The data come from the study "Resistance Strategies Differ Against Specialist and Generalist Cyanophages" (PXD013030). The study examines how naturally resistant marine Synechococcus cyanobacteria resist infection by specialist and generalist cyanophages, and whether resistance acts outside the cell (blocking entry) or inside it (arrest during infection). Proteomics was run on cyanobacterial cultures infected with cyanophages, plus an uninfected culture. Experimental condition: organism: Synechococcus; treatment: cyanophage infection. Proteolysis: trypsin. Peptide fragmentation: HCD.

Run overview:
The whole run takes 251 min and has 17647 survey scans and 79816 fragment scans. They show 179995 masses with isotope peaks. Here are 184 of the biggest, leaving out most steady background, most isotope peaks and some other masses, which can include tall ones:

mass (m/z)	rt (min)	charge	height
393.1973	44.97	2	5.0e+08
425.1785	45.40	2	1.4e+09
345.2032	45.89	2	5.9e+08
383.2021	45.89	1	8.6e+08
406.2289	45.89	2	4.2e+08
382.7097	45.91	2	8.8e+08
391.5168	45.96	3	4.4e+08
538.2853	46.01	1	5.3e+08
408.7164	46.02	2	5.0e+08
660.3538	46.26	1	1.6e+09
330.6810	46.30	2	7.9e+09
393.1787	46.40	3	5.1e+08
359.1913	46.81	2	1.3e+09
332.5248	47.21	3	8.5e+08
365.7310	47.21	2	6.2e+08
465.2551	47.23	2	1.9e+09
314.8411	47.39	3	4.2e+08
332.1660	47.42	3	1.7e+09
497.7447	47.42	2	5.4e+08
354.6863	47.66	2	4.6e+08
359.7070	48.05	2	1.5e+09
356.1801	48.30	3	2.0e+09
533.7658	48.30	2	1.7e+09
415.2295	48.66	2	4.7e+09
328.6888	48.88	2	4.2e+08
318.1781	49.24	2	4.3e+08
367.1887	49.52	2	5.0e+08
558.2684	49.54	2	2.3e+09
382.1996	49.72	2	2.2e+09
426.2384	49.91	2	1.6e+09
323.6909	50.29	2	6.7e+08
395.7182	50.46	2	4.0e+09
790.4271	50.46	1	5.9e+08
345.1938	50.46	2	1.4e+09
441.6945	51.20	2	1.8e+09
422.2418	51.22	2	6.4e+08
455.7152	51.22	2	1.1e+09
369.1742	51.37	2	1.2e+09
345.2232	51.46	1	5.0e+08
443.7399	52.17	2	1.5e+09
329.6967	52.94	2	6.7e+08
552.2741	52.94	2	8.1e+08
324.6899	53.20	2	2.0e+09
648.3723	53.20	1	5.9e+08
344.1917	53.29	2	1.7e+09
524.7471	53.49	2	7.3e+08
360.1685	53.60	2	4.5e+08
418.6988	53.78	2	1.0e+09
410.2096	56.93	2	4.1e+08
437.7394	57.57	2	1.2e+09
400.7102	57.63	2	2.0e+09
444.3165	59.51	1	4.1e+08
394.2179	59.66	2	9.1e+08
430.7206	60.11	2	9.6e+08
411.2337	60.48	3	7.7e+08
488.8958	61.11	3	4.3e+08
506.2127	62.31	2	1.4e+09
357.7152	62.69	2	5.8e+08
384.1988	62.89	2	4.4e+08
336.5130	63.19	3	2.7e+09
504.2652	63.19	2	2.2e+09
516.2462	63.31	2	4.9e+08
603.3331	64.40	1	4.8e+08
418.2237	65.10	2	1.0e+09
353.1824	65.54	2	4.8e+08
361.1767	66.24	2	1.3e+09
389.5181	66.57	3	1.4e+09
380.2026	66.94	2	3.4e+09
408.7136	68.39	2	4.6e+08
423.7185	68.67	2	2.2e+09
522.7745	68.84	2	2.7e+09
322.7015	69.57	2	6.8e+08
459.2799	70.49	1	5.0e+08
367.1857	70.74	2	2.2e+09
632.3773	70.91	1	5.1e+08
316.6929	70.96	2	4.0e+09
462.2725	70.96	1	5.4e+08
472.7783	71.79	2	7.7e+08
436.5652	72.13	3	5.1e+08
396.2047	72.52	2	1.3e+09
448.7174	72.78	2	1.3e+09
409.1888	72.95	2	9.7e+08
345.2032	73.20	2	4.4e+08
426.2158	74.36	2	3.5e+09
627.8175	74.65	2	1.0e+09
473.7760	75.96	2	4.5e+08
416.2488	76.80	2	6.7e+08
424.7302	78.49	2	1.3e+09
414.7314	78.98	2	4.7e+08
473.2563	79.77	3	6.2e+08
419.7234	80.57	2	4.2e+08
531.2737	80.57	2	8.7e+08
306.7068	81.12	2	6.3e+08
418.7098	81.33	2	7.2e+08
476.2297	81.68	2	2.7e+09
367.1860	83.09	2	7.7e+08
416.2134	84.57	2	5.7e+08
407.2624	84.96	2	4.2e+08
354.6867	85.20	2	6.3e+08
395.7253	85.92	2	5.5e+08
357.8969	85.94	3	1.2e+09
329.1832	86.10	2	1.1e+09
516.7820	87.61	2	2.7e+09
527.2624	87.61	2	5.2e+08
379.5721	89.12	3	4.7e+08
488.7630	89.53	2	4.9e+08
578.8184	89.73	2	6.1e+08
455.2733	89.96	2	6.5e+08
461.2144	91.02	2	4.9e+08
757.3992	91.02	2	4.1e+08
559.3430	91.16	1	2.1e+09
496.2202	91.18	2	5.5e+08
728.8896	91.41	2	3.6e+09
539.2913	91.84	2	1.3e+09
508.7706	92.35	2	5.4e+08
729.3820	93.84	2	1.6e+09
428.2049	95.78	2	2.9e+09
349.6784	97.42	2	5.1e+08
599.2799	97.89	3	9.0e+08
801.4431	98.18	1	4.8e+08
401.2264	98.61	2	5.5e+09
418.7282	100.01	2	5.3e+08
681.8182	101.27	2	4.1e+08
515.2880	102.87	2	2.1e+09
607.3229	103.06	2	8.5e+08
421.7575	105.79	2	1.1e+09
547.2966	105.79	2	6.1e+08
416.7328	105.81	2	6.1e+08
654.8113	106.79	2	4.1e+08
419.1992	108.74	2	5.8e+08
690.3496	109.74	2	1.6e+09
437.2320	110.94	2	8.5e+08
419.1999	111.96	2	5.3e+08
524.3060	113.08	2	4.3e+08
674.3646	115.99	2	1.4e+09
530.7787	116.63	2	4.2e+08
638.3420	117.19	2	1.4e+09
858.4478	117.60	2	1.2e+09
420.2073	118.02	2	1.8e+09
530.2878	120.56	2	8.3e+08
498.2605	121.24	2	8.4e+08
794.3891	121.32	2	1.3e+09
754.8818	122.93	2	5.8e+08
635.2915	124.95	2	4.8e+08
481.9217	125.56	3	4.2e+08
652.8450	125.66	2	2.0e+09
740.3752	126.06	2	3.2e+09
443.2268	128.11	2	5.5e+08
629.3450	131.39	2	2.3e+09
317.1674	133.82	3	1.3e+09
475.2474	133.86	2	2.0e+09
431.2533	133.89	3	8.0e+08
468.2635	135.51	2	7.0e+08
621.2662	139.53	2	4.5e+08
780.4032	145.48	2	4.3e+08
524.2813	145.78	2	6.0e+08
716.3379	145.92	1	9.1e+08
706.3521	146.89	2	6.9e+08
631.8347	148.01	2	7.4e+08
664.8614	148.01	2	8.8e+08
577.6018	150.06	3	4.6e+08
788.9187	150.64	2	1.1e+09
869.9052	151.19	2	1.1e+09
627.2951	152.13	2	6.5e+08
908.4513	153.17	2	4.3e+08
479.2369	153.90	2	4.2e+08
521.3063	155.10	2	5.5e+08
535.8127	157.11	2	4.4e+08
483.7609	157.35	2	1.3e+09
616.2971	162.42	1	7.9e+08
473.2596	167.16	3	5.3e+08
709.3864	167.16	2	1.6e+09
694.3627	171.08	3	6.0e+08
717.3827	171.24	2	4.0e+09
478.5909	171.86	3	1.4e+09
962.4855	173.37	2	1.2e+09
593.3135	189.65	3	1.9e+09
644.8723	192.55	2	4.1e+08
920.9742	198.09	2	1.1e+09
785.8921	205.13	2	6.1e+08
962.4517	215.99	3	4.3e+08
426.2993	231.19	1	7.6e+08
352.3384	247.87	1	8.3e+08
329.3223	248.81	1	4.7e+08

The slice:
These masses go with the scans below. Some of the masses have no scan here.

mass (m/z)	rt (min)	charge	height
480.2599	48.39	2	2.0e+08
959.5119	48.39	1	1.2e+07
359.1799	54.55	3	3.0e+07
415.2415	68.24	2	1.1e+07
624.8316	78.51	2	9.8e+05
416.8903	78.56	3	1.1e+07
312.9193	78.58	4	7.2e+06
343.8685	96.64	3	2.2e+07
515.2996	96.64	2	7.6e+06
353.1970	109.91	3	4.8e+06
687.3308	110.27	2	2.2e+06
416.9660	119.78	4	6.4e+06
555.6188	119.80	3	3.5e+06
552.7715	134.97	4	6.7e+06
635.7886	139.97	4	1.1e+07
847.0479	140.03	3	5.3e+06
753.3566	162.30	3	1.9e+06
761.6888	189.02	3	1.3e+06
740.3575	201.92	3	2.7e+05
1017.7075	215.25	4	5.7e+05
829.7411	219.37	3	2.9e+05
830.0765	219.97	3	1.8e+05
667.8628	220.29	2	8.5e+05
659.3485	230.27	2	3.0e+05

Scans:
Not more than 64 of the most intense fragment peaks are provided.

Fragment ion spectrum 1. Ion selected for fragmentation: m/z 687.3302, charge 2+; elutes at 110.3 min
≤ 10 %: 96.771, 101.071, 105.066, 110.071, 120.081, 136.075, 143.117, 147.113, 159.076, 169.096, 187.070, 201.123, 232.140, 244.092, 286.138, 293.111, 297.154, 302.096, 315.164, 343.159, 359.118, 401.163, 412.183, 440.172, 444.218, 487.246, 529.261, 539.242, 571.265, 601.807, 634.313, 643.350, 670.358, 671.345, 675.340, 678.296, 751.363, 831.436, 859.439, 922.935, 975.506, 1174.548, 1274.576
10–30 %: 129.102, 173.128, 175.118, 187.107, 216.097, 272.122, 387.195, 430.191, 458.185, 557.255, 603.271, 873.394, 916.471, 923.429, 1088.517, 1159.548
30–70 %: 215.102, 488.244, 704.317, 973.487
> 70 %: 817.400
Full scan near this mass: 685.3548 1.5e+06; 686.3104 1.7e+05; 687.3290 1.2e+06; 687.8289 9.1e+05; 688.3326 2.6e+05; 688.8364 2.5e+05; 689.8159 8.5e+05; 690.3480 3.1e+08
Ranking: {"VDADGVITDTPDR": 0.99}
Assigned peaks:
ion	m/z
y1	175.118
y3	387.195
y4	488.244
y5	603.271
y6	704.317
y7	817.400
y8	916.471
y9	973.487
y9++	487.246
y10	1088.517
y11	1159.548
y12	1274.576
b2	215.102
b3	286.138
b4	401.163
b5	458.185
b6	557.255
b5-H2O	440.172
b6-H2O	539.242
a2	187.107
a5	430.191
a6	529.261
internal DA-CO	159.076
internal DA	187.070
internal ADG	244.092
internal DGV	272.122
internal DAD	302.096
internal ADGV	343.159
internal DADG	359.118

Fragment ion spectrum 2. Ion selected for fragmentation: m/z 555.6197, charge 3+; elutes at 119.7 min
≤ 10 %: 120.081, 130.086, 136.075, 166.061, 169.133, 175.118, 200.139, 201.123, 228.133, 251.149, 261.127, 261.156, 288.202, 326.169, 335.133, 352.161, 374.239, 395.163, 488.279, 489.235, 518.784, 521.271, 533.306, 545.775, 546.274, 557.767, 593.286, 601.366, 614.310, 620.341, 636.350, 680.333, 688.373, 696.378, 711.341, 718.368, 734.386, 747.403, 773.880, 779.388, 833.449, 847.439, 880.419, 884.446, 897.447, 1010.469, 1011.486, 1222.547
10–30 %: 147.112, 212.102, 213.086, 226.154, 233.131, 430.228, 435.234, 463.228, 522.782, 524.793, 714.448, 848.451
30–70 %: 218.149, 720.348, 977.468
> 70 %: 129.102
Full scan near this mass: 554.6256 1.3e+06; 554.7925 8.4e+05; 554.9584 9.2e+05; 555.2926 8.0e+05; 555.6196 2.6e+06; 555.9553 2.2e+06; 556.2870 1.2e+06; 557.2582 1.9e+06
Ranking: {"PKPDIHPTWYPDAK": 0.99}
Assigned peaks:
ion	m/z
y1	147.112
y2	218.149
y4	430.228
y5	593.286
y7	880.419
y8	977.468
y8++	489.235
y9++	557.767
y10++	614.310
y12++	720.348
b2	226.154
b6	688.373
y1-H2O	129.102
y1-NH3	130.086
y2-H2O	200.139
y2-NH3	201.123
y12-H2O++	711.341
b5-H2O	533.306
internal PDI	326.169
internal PDIH	463.228
imm(Y)	136.075

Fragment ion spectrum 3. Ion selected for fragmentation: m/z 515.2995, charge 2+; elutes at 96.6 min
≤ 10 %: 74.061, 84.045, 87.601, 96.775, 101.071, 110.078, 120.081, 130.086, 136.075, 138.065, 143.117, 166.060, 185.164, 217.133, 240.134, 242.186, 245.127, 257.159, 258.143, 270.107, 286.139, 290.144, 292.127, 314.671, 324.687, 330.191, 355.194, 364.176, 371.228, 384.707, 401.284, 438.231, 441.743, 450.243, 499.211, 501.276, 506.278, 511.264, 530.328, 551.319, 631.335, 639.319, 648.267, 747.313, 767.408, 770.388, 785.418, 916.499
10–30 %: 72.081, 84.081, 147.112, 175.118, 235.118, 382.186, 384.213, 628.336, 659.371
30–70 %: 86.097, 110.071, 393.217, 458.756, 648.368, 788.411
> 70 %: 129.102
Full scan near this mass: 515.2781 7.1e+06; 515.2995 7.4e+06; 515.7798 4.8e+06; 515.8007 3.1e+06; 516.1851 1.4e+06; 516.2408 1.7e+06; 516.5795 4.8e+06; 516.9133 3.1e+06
Ranking: {"IKEEELLR": 0.99}
Assigned peaks:
ion	m/z
y1	175.118
y3	401.284
y4	530.328
y5	659.371
y5++	330.191
y6	788.411
y7	916.499
y7++	458.756
b2	242.186
b3	371.228
y7-NH3++	450.243
imm(E-H2O)	84.045
imm(K-NH3)	84.081
imm(L/I)	86.097
Probable second peptide in the scan: FPHPIYQK/2 at m/z 515.28, with y1 147.112, b2 245.127, b3 382.186, y3 438.231, y4 551.319, y5 648.368

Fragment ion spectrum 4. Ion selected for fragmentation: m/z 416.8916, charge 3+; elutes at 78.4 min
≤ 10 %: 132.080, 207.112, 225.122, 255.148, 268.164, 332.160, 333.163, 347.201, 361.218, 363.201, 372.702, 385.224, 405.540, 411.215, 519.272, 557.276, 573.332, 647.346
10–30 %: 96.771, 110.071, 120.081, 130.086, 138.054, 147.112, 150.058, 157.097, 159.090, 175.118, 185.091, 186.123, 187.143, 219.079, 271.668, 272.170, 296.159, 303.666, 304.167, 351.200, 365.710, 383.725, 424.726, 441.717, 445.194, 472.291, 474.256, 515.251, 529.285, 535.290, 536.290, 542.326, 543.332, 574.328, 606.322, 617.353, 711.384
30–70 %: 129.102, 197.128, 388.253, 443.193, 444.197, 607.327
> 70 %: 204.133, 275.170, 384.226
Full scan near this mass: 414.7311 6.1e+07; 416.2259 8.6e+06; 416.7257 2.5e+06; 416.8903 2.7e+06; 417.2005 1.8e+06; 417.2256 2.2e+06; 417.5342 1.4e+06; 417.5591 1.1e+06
Ranking: {"WLTHHNLATR": 0.90}
Assigned peaks:
ion	m/z
y1	175.118
y3	347.201
y5	574.328
y6	711.384
y7++	424.726
a2	272.170
p-NH3+++	411.215
imm(H)	110.071
imm(W)	159.090

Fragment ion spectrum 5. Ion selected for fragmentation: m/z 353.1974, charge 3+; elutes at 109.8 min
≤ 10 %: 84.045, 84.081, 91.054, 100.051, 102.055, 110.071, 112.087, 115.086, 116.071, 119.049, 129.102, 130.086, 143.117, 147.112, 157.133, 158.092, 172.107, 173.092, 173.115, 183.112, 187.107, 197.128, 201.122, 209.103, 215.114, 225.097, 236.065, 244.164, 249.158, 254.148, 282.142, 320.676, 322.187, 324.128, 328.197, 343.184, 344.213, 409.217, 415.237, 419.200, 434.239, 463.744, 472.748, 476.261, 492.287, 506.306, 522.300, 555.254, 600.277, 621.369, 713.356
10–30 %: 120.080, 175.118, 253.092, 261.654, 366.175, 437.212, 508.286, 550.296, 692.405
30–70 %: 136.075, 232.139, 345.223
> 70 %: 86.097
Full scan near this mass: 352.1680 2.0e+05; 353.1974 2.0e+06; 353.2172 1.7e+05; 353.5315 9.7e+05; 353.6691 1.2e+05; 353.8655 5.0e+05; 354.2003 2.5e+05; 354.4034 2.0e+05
Ranking: {"LDHALYLGR": 0.99}
Assigned peaks:
ion	m/z
y1	175.118
y2	232.139
y3	345.223
y3++	173.115
y4	508.286
y5	621.369
y6	692.405
y7++	415.237
y8++	472.748
b3	366.175
b4	437.212
b5	550.296
b6	713.356
y1-NH3	158.092
y2-NH3	215.114
y3-NH3	328.197
y8-H2O++	463.744
b4-H2O	419.200
a2	201.122
a4	409.217
a5	522.300
internal HA	209.103
internal DH-CO	225.097
internal DH	253.092
internal HAL	322.187
internal DHA	324.128
imm(L/I)	86.097
imm(H)	110.071
imm(R-NH3)	112.087
imm(Y)	136.075

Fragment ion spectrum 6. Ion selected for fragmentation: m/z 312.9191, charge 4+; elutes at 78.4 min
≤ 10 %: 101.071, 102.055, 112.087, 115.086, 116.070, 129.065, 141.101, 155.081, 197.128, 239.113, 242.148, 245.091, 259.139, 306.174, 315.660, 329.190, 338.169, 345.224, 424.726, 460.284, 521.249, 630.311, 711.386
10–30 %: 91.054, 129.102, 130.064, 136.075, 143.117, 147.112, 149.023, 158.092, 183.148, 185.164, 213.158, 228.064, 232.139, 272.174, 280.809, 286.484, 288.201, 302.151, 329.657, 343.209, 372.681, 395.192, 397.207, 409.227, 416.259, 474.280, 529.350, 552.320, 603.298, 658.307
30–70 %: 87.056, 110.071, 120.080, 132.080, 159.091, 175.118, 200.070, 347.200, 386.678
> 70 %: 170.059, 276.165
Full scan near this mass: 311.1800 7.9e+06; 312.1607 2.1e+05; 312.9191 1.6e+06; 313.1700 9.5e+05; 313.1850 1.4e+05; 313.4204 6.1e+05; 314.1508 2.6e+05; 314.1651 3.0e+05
Same neutral mass as scan 4, at another charge and at about the same time. Recurring here: scan 4's y1, y3, y6 and y7++.
Ranking: {"WLTHHNLATR": 0.99}
Assigned peaks:
ion	m/z
y1	175.118
y2	276.165
y3	347.200
y4	460.284
y6	711.386
y7++	424.726
b5++	338.169
b6++	395.192
y1-NH3	158.092
y2-NH3	259.139
y3-H2O	329.190
b6-NH3++	386.678
a2	272.174
imm(N)	87.056
imm(H)	110.071
imm(R-NH3)	112.087
imm(W)	159.091

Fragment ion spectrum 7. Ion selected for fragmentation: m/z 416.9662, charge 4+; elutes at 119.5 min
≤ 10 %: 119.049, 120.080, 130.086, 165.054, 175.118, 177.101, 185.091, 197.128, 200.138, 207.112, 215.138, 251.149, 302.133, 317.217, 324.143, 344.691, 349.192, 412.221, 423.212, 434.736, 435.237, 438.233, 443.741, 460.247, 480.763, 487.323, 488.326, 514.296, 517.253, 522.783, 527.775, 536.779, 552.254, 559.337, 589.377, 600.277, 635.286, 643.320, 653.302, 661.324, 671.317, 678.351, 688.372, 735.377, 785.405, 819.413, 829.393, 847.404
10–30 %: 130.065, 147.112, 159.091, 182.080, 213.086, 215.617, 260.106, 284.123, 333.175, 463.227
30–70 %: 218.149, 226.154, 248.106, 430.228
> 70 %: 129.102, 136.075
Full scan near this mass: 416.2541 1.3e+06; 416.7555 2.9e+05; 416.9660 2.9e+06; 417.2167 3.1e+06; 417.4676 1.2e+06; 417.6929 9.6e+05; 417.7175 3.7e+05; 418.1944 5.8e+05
The same neutral mass as scan 2, at another charge and at about the same time. The peaks in common include scan 2's b2, b6, y1, y2 and y4.
Ranking: {"PKPDIHPTWYPDAK": 0.99}
Assigned peaks:
ion	m/z
y1	147.112
y2	218.149
y3	333.175
y4	430.228
y4++	215.617
b2	226.154
b4	438.233
b6	688.372
b6++	344.691
b8++	443.741
b9++	536.779
y1-H2O	129.102
y1-NH3	130.086
y2-H2O	200.138
y4-H2O	412.221
b8-H2O++	434.736
b9-H2O++	527.775
internal PD-CO	185.091
internal PD	213.086
internal IH	251.149
internal PDA	284.123
internal PDIH	463.227
internal PDIHPT	661.324
imm(Y)	136.075
imm(W)	159.091
b8-H2O++ isotope	435.237

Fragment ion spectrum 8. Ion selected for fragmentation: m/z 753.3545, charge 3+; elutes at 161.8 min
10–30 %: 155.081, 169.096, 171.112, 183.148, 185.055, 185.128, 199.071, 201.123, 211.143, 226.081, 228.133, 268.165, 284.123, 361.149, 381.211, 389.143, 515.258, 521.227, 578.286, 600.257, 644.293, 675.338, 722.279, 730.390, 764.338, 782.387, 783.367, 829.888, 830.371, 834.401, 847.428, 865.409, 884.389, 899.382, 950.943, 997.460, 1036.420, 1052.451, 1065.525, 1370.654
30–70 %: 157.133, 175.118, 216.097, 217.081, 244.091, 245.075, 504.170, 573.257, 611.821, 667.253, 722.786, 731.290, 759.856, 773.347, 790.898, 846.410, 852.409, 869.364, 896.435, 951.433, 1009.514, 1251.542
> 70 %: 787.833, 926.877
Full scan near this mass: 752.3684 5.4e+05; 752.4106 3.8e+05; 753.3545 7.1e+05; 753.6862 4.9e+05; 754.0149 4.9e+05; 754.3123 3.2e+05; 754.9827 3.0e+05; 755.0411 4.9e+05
Ranking: {"DELGNAITATGW[Dioxidation]LSSHPEGDR": 0.35, "none of these": 0.65}
Assigned peaks:
ion	m/z
y1	175.118
y5	573.257
y8	884.389
y9	997.460
y14++	773.347
y15++	829.888
y16++	865.409
y18++	950.943
b2	245.075
b6	600.257
y14-H2O++	764.338
b16-H2O++	834.401
a2	217.081
internal PEG	284.123

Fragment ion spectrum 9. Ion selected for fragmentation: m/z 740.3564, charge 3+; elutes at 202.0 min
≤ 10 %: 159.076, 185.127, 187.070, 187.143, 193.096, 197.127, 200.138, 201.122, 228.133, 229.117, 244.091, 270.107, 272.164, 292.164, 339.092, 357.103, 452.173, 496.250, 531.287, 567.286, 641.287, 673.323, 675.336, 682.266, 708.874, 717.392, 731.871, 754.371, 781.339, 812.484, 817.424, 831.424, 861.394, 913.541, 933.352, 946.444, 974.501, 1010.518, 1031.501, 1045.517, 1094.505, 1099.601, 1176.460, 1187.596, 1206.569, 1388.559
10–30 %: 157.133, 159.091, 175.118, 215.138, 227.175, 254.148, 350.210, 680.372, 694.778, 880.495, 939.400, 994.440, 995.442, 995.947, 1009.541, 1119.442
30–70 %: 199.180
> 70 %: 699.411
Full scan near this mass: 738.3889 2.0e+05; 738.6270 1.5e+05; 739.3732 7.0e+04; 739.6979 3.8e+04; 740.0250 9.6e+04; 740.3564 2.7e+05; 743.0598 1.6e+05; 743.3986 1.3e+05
Ranking: {"SADSDRDWWGETLPSLVQR picked at isotope +1": 0.90}
Assigned peaks:
ion	m/z
y1	175.118
y6	699.411
y6++	350.210
y8	913.541
y10	1099.601
b2	159.076
b9	1119.442
b10	1176.460
b12-H2O++	694.778
imm(W)	159.091

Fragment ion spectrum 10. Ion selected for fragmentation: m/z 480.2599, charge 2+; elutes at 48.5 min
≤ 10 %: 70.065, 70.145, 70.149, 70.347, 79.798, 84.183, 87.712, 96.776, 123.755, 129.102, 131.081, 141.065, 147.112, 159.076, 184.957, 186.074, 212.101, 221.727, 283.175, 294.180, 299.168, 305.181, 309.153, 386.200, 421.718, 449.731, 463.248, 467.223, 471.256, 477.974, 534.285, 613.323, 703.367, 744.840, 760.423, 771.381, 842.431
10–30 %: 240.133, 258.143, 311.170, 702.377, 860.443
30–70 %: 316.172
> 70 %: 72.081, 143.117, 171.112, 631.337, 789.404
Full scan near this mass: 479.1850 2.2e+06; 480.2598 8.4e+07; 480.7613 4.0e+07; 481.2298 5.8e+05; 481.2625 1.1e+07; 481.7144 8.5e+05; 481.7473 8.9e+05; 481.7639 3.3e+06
Ranking: {"VASAPASAGTK": 0.99}
Assigned peaks:
ion	m/z
y1	147.112
y3	305.181
y5	463.248
y6	534.285
y7	631.337
y7++	316.172
y8	702.377
y9	789.404
y10	860.443
b2	171.112
b3	258.143
y1-H2O	129.102
y7-H2O	613.323
y9-H2O++	386.200
y10-H2O	842.431
y10-H2O++	421.718
b3-H2O	240.133
b4-H2O	311.170
a2	143.117
p-H2O++	471.256
internal AS-CO	131.081
internal AS-H2O	141.065
internal AS	159.076
imm(P)	70.065
imm(V)	72.081

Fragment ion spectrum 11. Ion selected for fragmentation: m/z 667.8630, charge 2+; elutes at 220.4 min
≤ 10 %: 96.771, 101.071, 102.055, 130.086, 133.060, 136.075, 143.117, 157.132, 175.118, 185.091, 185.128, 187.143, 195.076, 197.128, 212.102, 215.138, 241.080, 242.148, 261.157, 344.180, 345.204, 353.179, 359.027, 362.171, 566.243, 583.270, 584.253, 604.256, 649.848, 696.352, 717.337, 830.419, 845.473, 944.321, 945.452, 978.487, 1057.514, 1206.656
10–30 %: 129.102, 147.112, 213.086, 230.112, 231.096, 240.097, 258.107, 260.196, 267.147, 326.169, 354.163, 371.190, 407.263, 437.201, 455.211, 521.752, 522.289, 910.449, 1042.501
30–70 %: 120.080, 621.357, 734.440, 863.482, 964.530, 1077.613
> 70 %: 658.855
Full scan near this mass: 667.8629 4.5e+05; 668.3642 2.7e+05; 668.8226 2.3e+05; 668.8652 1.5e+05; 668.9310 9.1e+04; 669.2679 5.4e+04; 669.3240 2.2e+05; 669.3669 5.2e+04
Ranking: {"QELTEIVDFLK": 0.99}
Assigned peaks:
ion	m/z
y1	147.112
y2	260.196
y3	407.263
y4	522.289
y5	621.357
y6	734.440
y7	863.482
y8	964.530
y9	1077.613
y10	1206.656
b2	258.107
b3	371.190
y1-H2O	129.102
y1-NH3	130.086
y7-H2O	845.473
b2-H2O	240.097
b2-NH3	241.080
b3-H2O	353.179
b3-NH3	354.163
b4-NH3	455.211
b5-H2O	583.270
b5-NH3	584.253
b6-H2O	696.352
b8-H2O	910.449
b9-H2O	1057.514
a1	101.071
a2	230.112
p-H2O++	658.855
internal LT-CO	187.143
internal LT-H2O	197.128
internal TE-H2O	213.086
internal LT	215.138
internal TE	231.096
internal FL	261.157
internal ELT-H2O	326.169
internal ELT	344.180
internal VDF	362.171
imm(E)	102.055
imm(F)	120.080

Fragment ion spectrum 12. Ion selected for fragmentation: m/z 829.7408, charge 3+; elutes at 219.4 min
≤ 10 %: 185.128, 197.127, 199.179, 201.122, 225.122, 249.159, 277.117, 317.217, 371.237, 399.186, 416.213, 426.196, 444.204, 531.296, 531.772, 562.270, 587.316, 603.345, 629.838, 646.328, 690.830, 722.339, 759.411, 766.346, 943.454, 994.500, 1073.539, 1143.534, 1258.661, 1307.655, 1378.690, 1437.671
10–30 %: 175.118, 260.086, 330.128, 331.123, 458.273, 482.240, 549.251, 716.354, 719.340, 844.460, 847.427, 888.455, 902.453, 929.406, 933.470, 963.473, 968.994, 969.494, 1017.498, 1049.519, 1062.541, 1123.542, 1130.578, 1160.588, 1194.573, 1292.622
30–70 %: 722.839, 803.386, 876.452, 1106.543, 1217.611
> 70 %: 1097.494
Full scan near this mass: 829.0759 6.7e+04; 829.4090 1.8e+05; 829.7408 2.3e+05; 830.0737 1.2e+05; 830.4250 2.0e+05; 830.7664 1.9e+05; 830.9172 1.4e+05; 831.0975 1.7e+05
Ranking: {"ITHPDPSVFEAWGFVSEESPVR picked at isotope +1": 0.99}
Assigned peaks:
ion	m/z
y1	175.118
y3	371.237
y4	458.273
y5	587.316
y6	716.354
y7	803.386
y8	902.453
y9	1049.519
y10	1106.543
y11	1292.622
b8	847.427
b9	994.500
b10	1123.542
b10++	562.270
b11	1194.573
b12++	690.830
b13	1437.671
b13++	719.340
b2-H2O	197.127
internal DPSV	399.186

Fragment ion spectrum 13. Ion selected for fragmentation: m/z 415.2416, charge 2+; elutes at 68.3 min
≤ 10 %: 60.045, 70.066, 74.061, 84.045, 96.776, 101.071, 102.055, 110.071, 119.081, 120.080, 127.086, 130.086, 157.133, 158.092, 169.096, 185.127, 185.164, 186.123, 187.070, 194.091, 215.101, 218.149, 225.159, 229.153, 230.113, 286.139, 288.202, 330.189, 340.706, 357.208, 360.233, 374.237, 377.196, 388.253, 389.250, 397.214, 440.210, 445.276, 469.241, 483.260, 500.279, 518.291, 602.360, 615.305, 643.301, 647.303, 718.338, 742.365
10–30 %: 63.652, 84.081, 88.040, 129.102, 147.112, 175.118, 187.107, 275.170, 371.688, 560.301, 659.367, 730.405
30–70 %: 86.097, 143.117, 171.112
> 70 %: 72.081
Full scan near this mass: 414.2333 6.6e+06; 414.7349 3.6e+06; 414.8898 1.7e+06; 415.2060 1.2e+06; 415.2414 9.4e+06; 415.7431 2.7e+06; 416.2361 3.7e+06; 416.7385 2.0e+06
Ranking: {"VAVDAVGAK": 0.99}
Assigned peaks:
ion	m/z
y1	147.112
y2	218.149
y3	275.170
y4	374.237
y5	445.276
y6	560.301
y7	659.367
y7++	330.189
y8	730.405
b2	171.112
y1-H2O	129.102
y1-NH3	130.086
y4-NH3	357.208
a2	143.117
internal DA	187.070
internal VD-CO	187.107
internal VD	215.101
internal AVD	286.139
imm(V)	72.081
imm(K-NH3)	84.081
imm(D)	88.040

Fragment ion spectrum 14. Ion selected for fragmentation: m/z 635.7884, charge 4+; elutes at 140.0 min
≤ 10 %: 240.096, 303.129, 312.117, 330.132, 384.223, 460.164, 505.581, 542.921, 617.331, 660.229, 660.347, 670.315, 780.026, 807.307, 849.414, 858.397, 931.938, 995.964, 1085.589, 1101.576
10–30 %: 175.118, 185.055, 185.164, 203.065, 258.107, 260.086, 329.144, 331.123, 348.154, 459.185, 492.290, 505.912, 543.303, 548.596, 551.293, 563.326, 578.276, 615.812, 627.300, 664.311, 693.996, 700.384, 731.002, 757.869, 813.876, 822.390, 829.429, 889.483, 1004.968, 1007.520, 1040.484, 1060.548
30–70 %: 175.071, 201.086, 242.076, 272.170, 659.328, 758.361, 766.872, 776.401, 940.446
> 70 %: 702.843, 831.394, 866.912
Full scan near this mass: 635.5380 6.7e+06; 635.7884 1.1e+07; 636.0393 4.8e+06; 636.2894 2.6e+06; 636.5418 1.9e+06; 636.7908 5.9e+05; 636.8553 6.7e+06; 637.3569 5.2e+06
Ranking: {"DSGAEAEFAEQSSESK[Carboxymethyl]EHAGLFR": 0.35, "none of these": 0.65}
Assigned peaks:
ion	m/z
y1	175.118
y4	492.290
y5	563.326
y6	700.384
y7	829.429
y21+++	780.026
b2	203.065
b3	260.086
b4	331.123
b5	460.164
b8	807.307
y13-H2O++	758.361
y15-H2O++	858.397
y16-H2O++	931.938
b2-H2O	185.055
b3-H2O	242.076
a2	175.071
a4	303.129
internal GAE-H2O	240.096
internal GAE	258.107
internal AEQ	329.144
internal AEF	348.154

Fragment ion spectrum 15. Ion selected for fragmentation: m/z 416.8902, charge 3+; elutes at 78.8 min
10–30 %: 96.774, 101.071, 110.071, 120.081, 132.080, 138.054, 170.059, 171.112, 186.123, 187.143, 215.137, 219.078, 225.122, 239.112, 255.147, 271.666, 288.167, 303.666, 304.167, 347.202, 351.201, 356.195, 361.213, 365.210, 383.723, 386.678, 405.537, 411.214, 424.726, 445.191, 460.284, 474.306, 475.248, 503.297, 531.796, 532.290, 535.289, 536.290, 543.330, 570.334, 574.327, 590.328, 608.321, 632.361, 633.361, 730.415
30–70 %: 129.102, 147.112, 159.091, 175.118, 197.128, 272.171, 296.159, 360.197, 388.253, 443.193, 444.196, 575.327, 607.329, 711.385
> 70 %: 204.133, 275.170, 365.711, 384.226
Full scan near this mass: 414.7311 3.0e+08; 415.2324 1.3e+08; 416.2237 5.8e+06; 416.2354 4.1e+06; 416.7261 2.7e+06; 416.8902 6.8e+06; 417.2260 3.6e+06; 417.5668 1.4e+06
The same neutral mass as scan 6, in a different charge state and at about the same time. Shared peaks include that scan's y1, y3, y4, y6 and y7++.
Ranking: {"WLTHHNLATR": 0.99}
Assigned peaks:
ion	m/z
y1	175.118
y3	347.202
y4	460.284
y5	574.327
y6	711.385
y6++	356.195
y7++	424.726
y8++	475.248
y9++	531.796
b6-NH3++	386.678
a2	272.171
p-NH3+++	411.214
imm(H)	110.071
imm(W)	159.091

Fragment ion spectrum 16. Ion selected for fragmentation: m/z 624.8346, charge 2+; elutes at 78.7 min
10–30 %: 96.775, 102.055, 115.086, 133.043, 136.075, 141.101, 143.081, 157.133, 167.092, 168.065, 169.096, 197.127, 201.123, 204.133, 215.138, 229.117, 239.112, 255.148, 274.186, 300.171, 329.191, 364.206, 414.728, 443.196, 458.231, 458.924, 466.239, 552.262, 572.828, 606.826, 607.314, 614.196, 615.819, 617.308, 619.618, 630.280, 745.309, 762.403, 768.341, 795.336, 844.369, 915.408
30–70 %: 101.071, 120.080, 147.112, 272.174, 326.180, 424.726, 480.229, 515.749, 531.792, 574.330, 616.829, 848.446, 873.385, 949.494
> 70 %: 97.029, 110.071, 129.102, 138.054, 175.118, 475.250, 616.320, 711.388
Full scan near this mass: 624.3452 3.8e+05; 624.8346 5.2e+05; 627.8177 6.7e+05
Same neutral mass as scan 4, at another charge and at about the same time. Shared peaks include scan 4's y1, y5, y6 and y7++.
Ranking: {"WLTHHNLATR": 0.99}
Assigned peaks:
ion	m/z
y1	175.118
y5	574.330
y6	711.388
y7	848.446
y7++	424.726
y8	949.494
y8++	475.250
y9++	531.792
b2	300.171
y3-H2O	329.191
a2	272.174
p-NH3++	616.320
imm(H)	110.071

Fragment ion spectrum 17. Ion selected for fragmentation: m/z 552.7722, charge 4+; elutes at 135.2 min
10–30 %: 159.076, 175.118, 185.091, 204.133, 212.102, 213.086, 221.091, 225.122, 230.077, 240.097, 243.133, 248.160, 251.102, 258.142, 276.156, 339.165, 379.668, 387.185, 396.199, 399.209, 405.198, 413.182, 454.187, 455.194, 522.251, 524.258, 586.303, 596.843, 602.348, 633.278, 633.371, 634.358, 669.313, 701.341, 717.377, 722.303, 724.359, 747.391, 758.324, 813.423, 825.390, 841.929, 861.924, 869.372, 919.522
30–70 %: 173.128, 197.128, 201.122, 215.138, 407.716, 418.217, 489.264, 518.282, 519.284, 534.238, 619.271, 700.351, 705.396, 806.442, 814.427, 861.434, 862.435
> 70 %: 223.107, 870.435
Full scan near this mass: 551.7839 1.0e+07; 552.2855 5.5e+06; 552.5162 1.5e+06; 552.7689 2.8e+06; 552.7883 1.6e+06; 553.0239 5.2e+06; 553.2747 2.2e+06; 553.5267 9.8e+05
Ranking: unknown

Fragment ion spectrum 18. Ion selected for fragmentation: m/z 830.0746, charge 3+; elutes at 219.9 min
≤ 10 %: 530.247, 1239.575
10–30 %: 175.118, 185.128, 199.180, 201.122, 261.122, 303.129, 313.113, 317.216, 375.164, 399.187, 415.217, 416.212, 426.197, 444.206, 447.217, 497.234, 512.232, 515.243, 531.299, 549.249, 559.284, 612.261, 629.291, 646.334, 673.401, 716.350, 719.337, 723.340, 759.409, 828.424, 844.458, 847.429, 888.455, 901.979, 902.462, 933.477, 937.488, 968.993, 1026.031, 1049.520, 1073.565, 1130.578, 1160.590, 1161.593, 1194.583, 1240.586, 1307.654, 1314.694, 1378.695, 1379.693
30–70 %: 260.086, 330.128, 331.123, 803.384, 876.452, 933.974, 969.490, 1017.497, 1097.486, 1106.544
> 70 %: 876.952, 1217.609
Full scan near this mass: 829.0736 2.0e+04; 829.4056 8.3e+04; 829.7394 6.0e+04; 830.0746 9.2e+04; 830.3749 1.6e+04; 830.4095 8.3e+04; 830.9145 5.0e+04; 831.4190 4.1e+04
Ranking: {"ITHPDPSVFEAWGFVSEESPVR picked at isotope +2": 0.90}
Assigned peaks:
ion	m/z
y1	175.118
y6	716.350
y7	803.384
y8	902.462
y9	1049.520
y10	1106.544
b8	847.429
b11	1194.583
b13++	719.337
b8-H2O++	415.217

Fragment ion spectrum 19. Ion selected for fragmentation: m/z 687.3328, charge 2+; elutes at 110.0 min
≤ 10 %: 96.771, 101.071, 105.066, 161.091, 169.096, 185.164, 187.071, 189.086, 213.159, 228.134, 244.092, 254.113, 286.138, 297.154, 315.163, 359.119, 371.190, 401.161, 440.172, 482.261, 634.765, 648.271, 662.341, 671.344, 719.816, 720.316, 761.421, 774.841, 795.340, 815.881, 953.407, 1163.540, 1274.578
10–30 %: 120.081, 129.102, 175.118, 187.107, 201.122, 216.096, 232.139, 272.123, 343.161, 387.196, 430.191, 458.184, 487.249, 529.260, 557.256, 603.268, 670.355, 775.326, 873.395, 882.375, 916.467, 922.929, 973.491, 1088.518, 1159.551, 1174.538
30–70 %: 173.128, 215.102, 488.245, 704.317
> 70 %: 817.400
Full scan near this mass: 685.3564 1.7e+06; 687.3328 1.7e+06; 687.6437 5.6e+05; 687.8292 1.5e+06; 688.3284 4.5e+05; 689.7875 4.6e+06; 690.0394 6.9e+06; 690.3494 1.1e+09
Same precursor as scan 1 and at about the same time. Recurring here: scan 1's y6, y7, y8, y9, y9++, y10, y11 and y12.
Ranking: {"VDADGVITDTPDR": 0.99}
Assigned peaks:
ion	m/z
y1	175.118
y3	387.196
y4	488.245
y5	603.268
y6	704.317
y7	817.400
y8	916.467
y9	973.491
y9++	487.249
y10	1088.518
y11	1159.551
y12	1274.578
b2	215.102
b3	286.138
b4	401.161
b5	458.184
b6	557.256
b5-H2O	440.172
a2	187.107
a5	430.191
a6	529.260
internal VI-CO	185.164
internal DA	187.071
internal VI	213.159
internal ADG	244.092
internal DGV	272.123
internal ADGV	343.161
internal DADG	359.119

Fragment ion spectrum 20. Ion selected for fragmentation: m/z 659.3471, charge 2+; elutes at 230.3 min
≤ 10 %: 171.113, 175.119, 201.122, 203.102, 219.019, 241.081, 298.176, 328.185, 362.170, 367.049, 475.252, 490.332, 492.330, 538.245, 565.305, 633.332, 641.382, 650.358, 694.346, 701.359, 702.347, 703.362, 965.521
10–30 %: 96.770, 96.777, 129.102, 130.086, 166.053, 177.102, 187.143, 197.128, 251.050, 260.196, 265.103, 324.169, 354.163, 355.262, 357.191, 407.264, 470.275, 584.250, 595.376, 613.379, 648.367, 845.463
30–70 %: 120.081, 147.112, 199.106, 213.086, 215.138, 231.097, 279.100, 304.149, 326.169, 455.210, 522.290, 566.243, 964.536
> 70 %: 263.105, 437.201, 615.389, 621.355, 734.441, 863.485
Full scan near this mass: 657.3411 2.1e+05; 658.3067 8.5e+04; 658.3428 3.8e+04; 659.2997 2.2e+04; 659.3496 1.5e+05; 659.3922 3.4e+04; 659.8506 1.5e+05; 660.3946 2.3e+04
Relative to scan 11, the neutral mass is about 17.03 Da lighter. The peaks in common include scan 11's y1, y2, y3, y4, y5, y6, y7 and y8. Moved by the same mass: that scan's b2 to 241.081, b3 to 354.163.
Ranking: {"[Gln->pyro-Glu]-QELTEIVDFLK": 0.99}
Assigned peaks:
ion	m/z
y1	147.112
y2	260.196
y3	407.264
y4	522.290
y5	621.355
y6	734.441
y7	863.485
y8	964.536
b2	241.081
b3	354.163
b4	455.210
b5	584.250
y1-H2O	129.102
y1-NH3	130.086
y7-H2O	845.463
b4-H2O	437.201
b5-H2O	566.243
a2	213.086
a3	326.169
internal LT-CO	187.143
internal LT-H2O	197.128
internal TE-CO	203.102
internal LT	215.138
internal TE	231.097
internal IVD	328.185
internal VDF	362.170
internal IVDF	475.252
imm(F)	120.081

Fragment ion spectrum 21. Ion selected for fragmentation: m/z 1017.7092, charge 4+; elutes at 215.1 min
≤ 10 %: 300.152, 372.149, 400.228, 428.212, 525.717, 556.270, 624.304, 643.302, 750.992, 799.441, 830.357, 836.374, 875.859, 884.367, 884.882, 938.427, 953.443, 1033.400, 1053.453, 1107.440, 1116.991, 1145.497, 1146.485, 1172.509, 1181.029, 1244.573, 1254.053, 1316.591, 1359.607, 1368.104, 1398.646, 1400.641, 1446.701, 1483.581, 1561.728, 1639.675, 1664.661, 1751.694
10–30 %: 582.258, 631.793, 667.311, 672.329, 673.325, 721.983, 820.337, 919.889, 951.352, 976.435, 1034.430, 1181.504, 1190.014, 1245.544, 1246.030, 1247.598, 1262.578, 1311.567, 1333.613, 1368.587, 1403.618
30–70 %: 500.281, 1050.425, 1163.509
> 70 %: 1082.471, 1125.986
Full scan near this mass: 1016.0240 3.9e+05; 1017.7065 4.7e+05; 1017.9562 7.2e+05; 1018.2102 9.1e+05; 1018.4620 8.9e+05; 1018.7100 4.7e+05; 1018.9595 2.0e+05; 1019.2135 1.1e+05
Ranking: {"AGGFDANSC[Carbamidomethyl]AVLVALDQQSPDIAQGVDEADDHEGDPLDR": 0.99}
Assigned peaks:
ion	m/z
y4	500.281
y6	672.329
y8	938.427
y9	1053.453
y13	1483.581
y15	1639.675
y15++	820.337
y16++	884.367
y17++	919.889
y18++	976.435
y20++	1082.471
y20+++	721.983
y21++	1125.986
y21+++	750.992
y22++	1190.014
y23++	1254.053
y23+++	836.374
y24++	1311.567
y25++	1368.104
y26++	1403.618
b10	951.352
b11	1050.425
b12	1163.509
b13	1262.578
b14	1333.613
b15	1446.701
b16	1561.728
y16-NH3++	875.859
y21-H2O++	1116.991
y22-NH3++	1181.504
b11-NH3	1033.400
b12-H2O	1145.497
b12-NH3	1146.485
b13-H2O	1244.573
b13-NH3	1245.544
b14-NH3	1316.591
internal ALD	300.152
internal DQQ	372.149
internal ALDQ	428.212

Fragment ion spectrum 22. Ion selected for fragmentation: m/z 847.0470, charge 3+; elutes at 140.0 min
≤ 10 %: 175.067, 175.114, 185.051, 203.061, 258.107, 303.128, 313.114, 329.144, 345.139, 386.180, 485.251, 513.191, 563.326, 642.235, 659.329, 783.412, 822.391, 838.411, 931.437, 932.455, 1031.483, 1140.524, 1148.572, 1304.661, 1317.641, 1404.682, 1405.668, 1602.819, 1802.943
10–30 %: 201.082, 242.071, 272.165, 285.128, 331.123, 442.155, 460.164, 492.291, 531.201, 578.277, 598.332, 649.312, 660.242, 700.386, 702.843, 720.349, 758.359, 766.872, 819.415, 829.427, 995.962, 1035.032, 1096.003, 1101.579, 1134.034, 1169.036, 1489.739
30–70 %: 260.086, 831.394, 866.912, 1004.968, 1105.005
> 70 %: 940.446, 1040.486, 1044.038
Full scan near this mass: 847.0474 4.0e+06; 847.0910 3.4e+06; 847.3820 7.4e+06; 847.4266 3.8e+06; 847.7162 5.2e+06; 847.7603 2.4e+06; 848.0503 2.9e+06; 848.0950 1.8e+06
Ranking: {"DSGAEAEFAEQSSESK[Carbamidomethyl]EHAGLFR": 0.70, "none of these": 0.30}
Assigned peaks:
ion	m/z
y4	492.291
y5	563.326
y6	700.386
y7	829.427
y9	1101.579
y11	1317.641
y11++	659.329
y12	1404.682
y12++	702.843
y13++	766.872
y14++	831.394
y15++	866.912
y16++	940.446
y17++	1004.968
y18++	1040.486
y19++	1105.005
y20++	1140.524
y21++	1169.036
b3	260.086
b4	331.123
b5	460.164
b6	531.201
b7	660.242
y13-NH3++	758.359
y14-H2O++	822.391
y16-H2O++	931.437
y17-H2O++	995.962
y18-H2O++	1031.483
y19-H2O++	1096.003
b4-H2O	313.114
b5-H2O	442.155
b6-H2O	513.191
b7-H2O	642.235
a4	303.128
internal EQ	258.107
internal AEQ	329.144
internal EQS	345.139

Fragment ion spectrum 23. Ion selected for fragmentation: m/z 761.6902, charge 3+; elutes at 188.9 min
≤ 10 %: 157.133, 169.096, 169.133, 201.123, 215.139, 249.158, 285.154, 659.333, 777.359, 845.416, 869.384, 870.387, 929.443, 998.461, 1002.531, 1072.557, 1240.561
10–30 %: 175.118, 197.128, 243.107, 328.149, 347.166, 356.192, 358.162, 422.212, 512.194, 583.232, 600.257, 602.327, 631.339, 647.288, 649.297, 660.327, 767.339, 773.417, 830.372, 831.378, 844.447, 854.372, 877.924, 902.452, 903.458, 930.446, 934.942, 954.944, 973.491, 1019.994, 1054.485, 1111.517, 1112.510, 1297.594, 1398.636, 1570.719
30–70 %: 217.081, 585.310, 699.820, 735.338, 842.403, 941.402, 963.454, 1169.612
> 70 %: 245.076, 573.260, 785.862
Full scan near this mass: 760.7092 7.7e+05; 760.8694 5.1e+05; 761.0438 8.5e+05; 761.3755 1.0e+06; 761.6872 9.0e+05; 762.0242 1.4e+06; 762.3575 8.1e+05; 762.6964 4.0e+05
Ranking: {"DELGNAITATGWLSSH[Carbamidomethyl]PEGDR": 0.75, "none of these": 0.25}
Assigned peaks:
ion	m/z
y1	175.118
y3	347.166
y5	573.260
y6	767.339
y7	854.372
y8	941.402
y9	1054.485
y10	1240.561
y11	1297.594
y11++	649.297
y12	1398.636
y12++	699.820
y13++	735.338
y14	1570.719
y14++	785.862
y15++	842.403
y16++	877.924
y17++	934.942
y18++	963.454
y19++	1019.994
b2	245.076
b3	358.162
b6	600.257
y18-NH3++	954.944
b5-NH3	512.194
b6-NH3	583.232
a2	217.081
internal IT-H2O	197.128
internal LS	201.123
internal IT	215.139
internal GNA	243.107
internal LGN	285.154
internal LGNA	356.192

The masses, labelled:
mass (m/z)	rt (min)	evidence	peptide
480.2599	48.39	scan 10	VASAPASAGTK
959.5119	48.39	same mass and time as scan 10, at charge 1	VASAPASAGTK
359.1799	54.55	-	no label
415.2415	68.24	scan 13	VAVDAVGAK
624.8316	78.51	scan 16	WLTHHNLATR
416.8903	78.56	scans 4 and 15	WLTHHNLATR
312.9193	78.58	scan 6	WLTHHNLATR
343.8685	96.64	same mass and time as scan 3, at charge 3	IKEEELLR
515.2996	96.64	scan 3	IKEEELLR
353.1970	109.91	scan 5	LDHALYLGR
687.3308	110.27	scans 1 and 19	VDADGVITDTPDR
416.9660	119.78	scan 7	PKPDIHPTWYPDAK
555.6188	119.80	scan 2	PKPDIHPTWYPDAK
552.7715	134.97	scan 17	no label
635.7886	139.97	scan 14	DSGAEAEFAEQSSESK[Carboxymethyl]EHAGLFR (only a guess)
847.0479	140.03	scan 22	DSGAEAEFAEQSSESK[Carbamidomethyl]EHAGLFR (uncertain)
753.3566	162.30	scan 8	DELGNAITATGW[Dioxidation]LSSHPEGDR (only a guess)
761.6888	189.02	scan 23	DELGNAITATGWLSSH[Carbamidomethyl]PEGDR (uncertain)
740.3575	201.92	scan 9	SADSDRDWWGETLPSLVQR picked at isotope +1
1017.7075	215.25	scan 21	AGGFDANSC[Carbamidomethyl]AVLVALDQQSPDIAQGVDEADDHEGDPLDR
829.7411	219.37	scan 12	ITHPDPSVFEAWGFVSEESPVR picked at isotope +1
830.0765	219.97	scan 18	ITHPDPSVFEAWGFVSEESPVR picked at isotope +2
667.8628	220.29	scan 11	QELTEIVDFLK
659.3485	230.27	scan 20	[Gln->pyro-Glu]-QELTEIVDFLK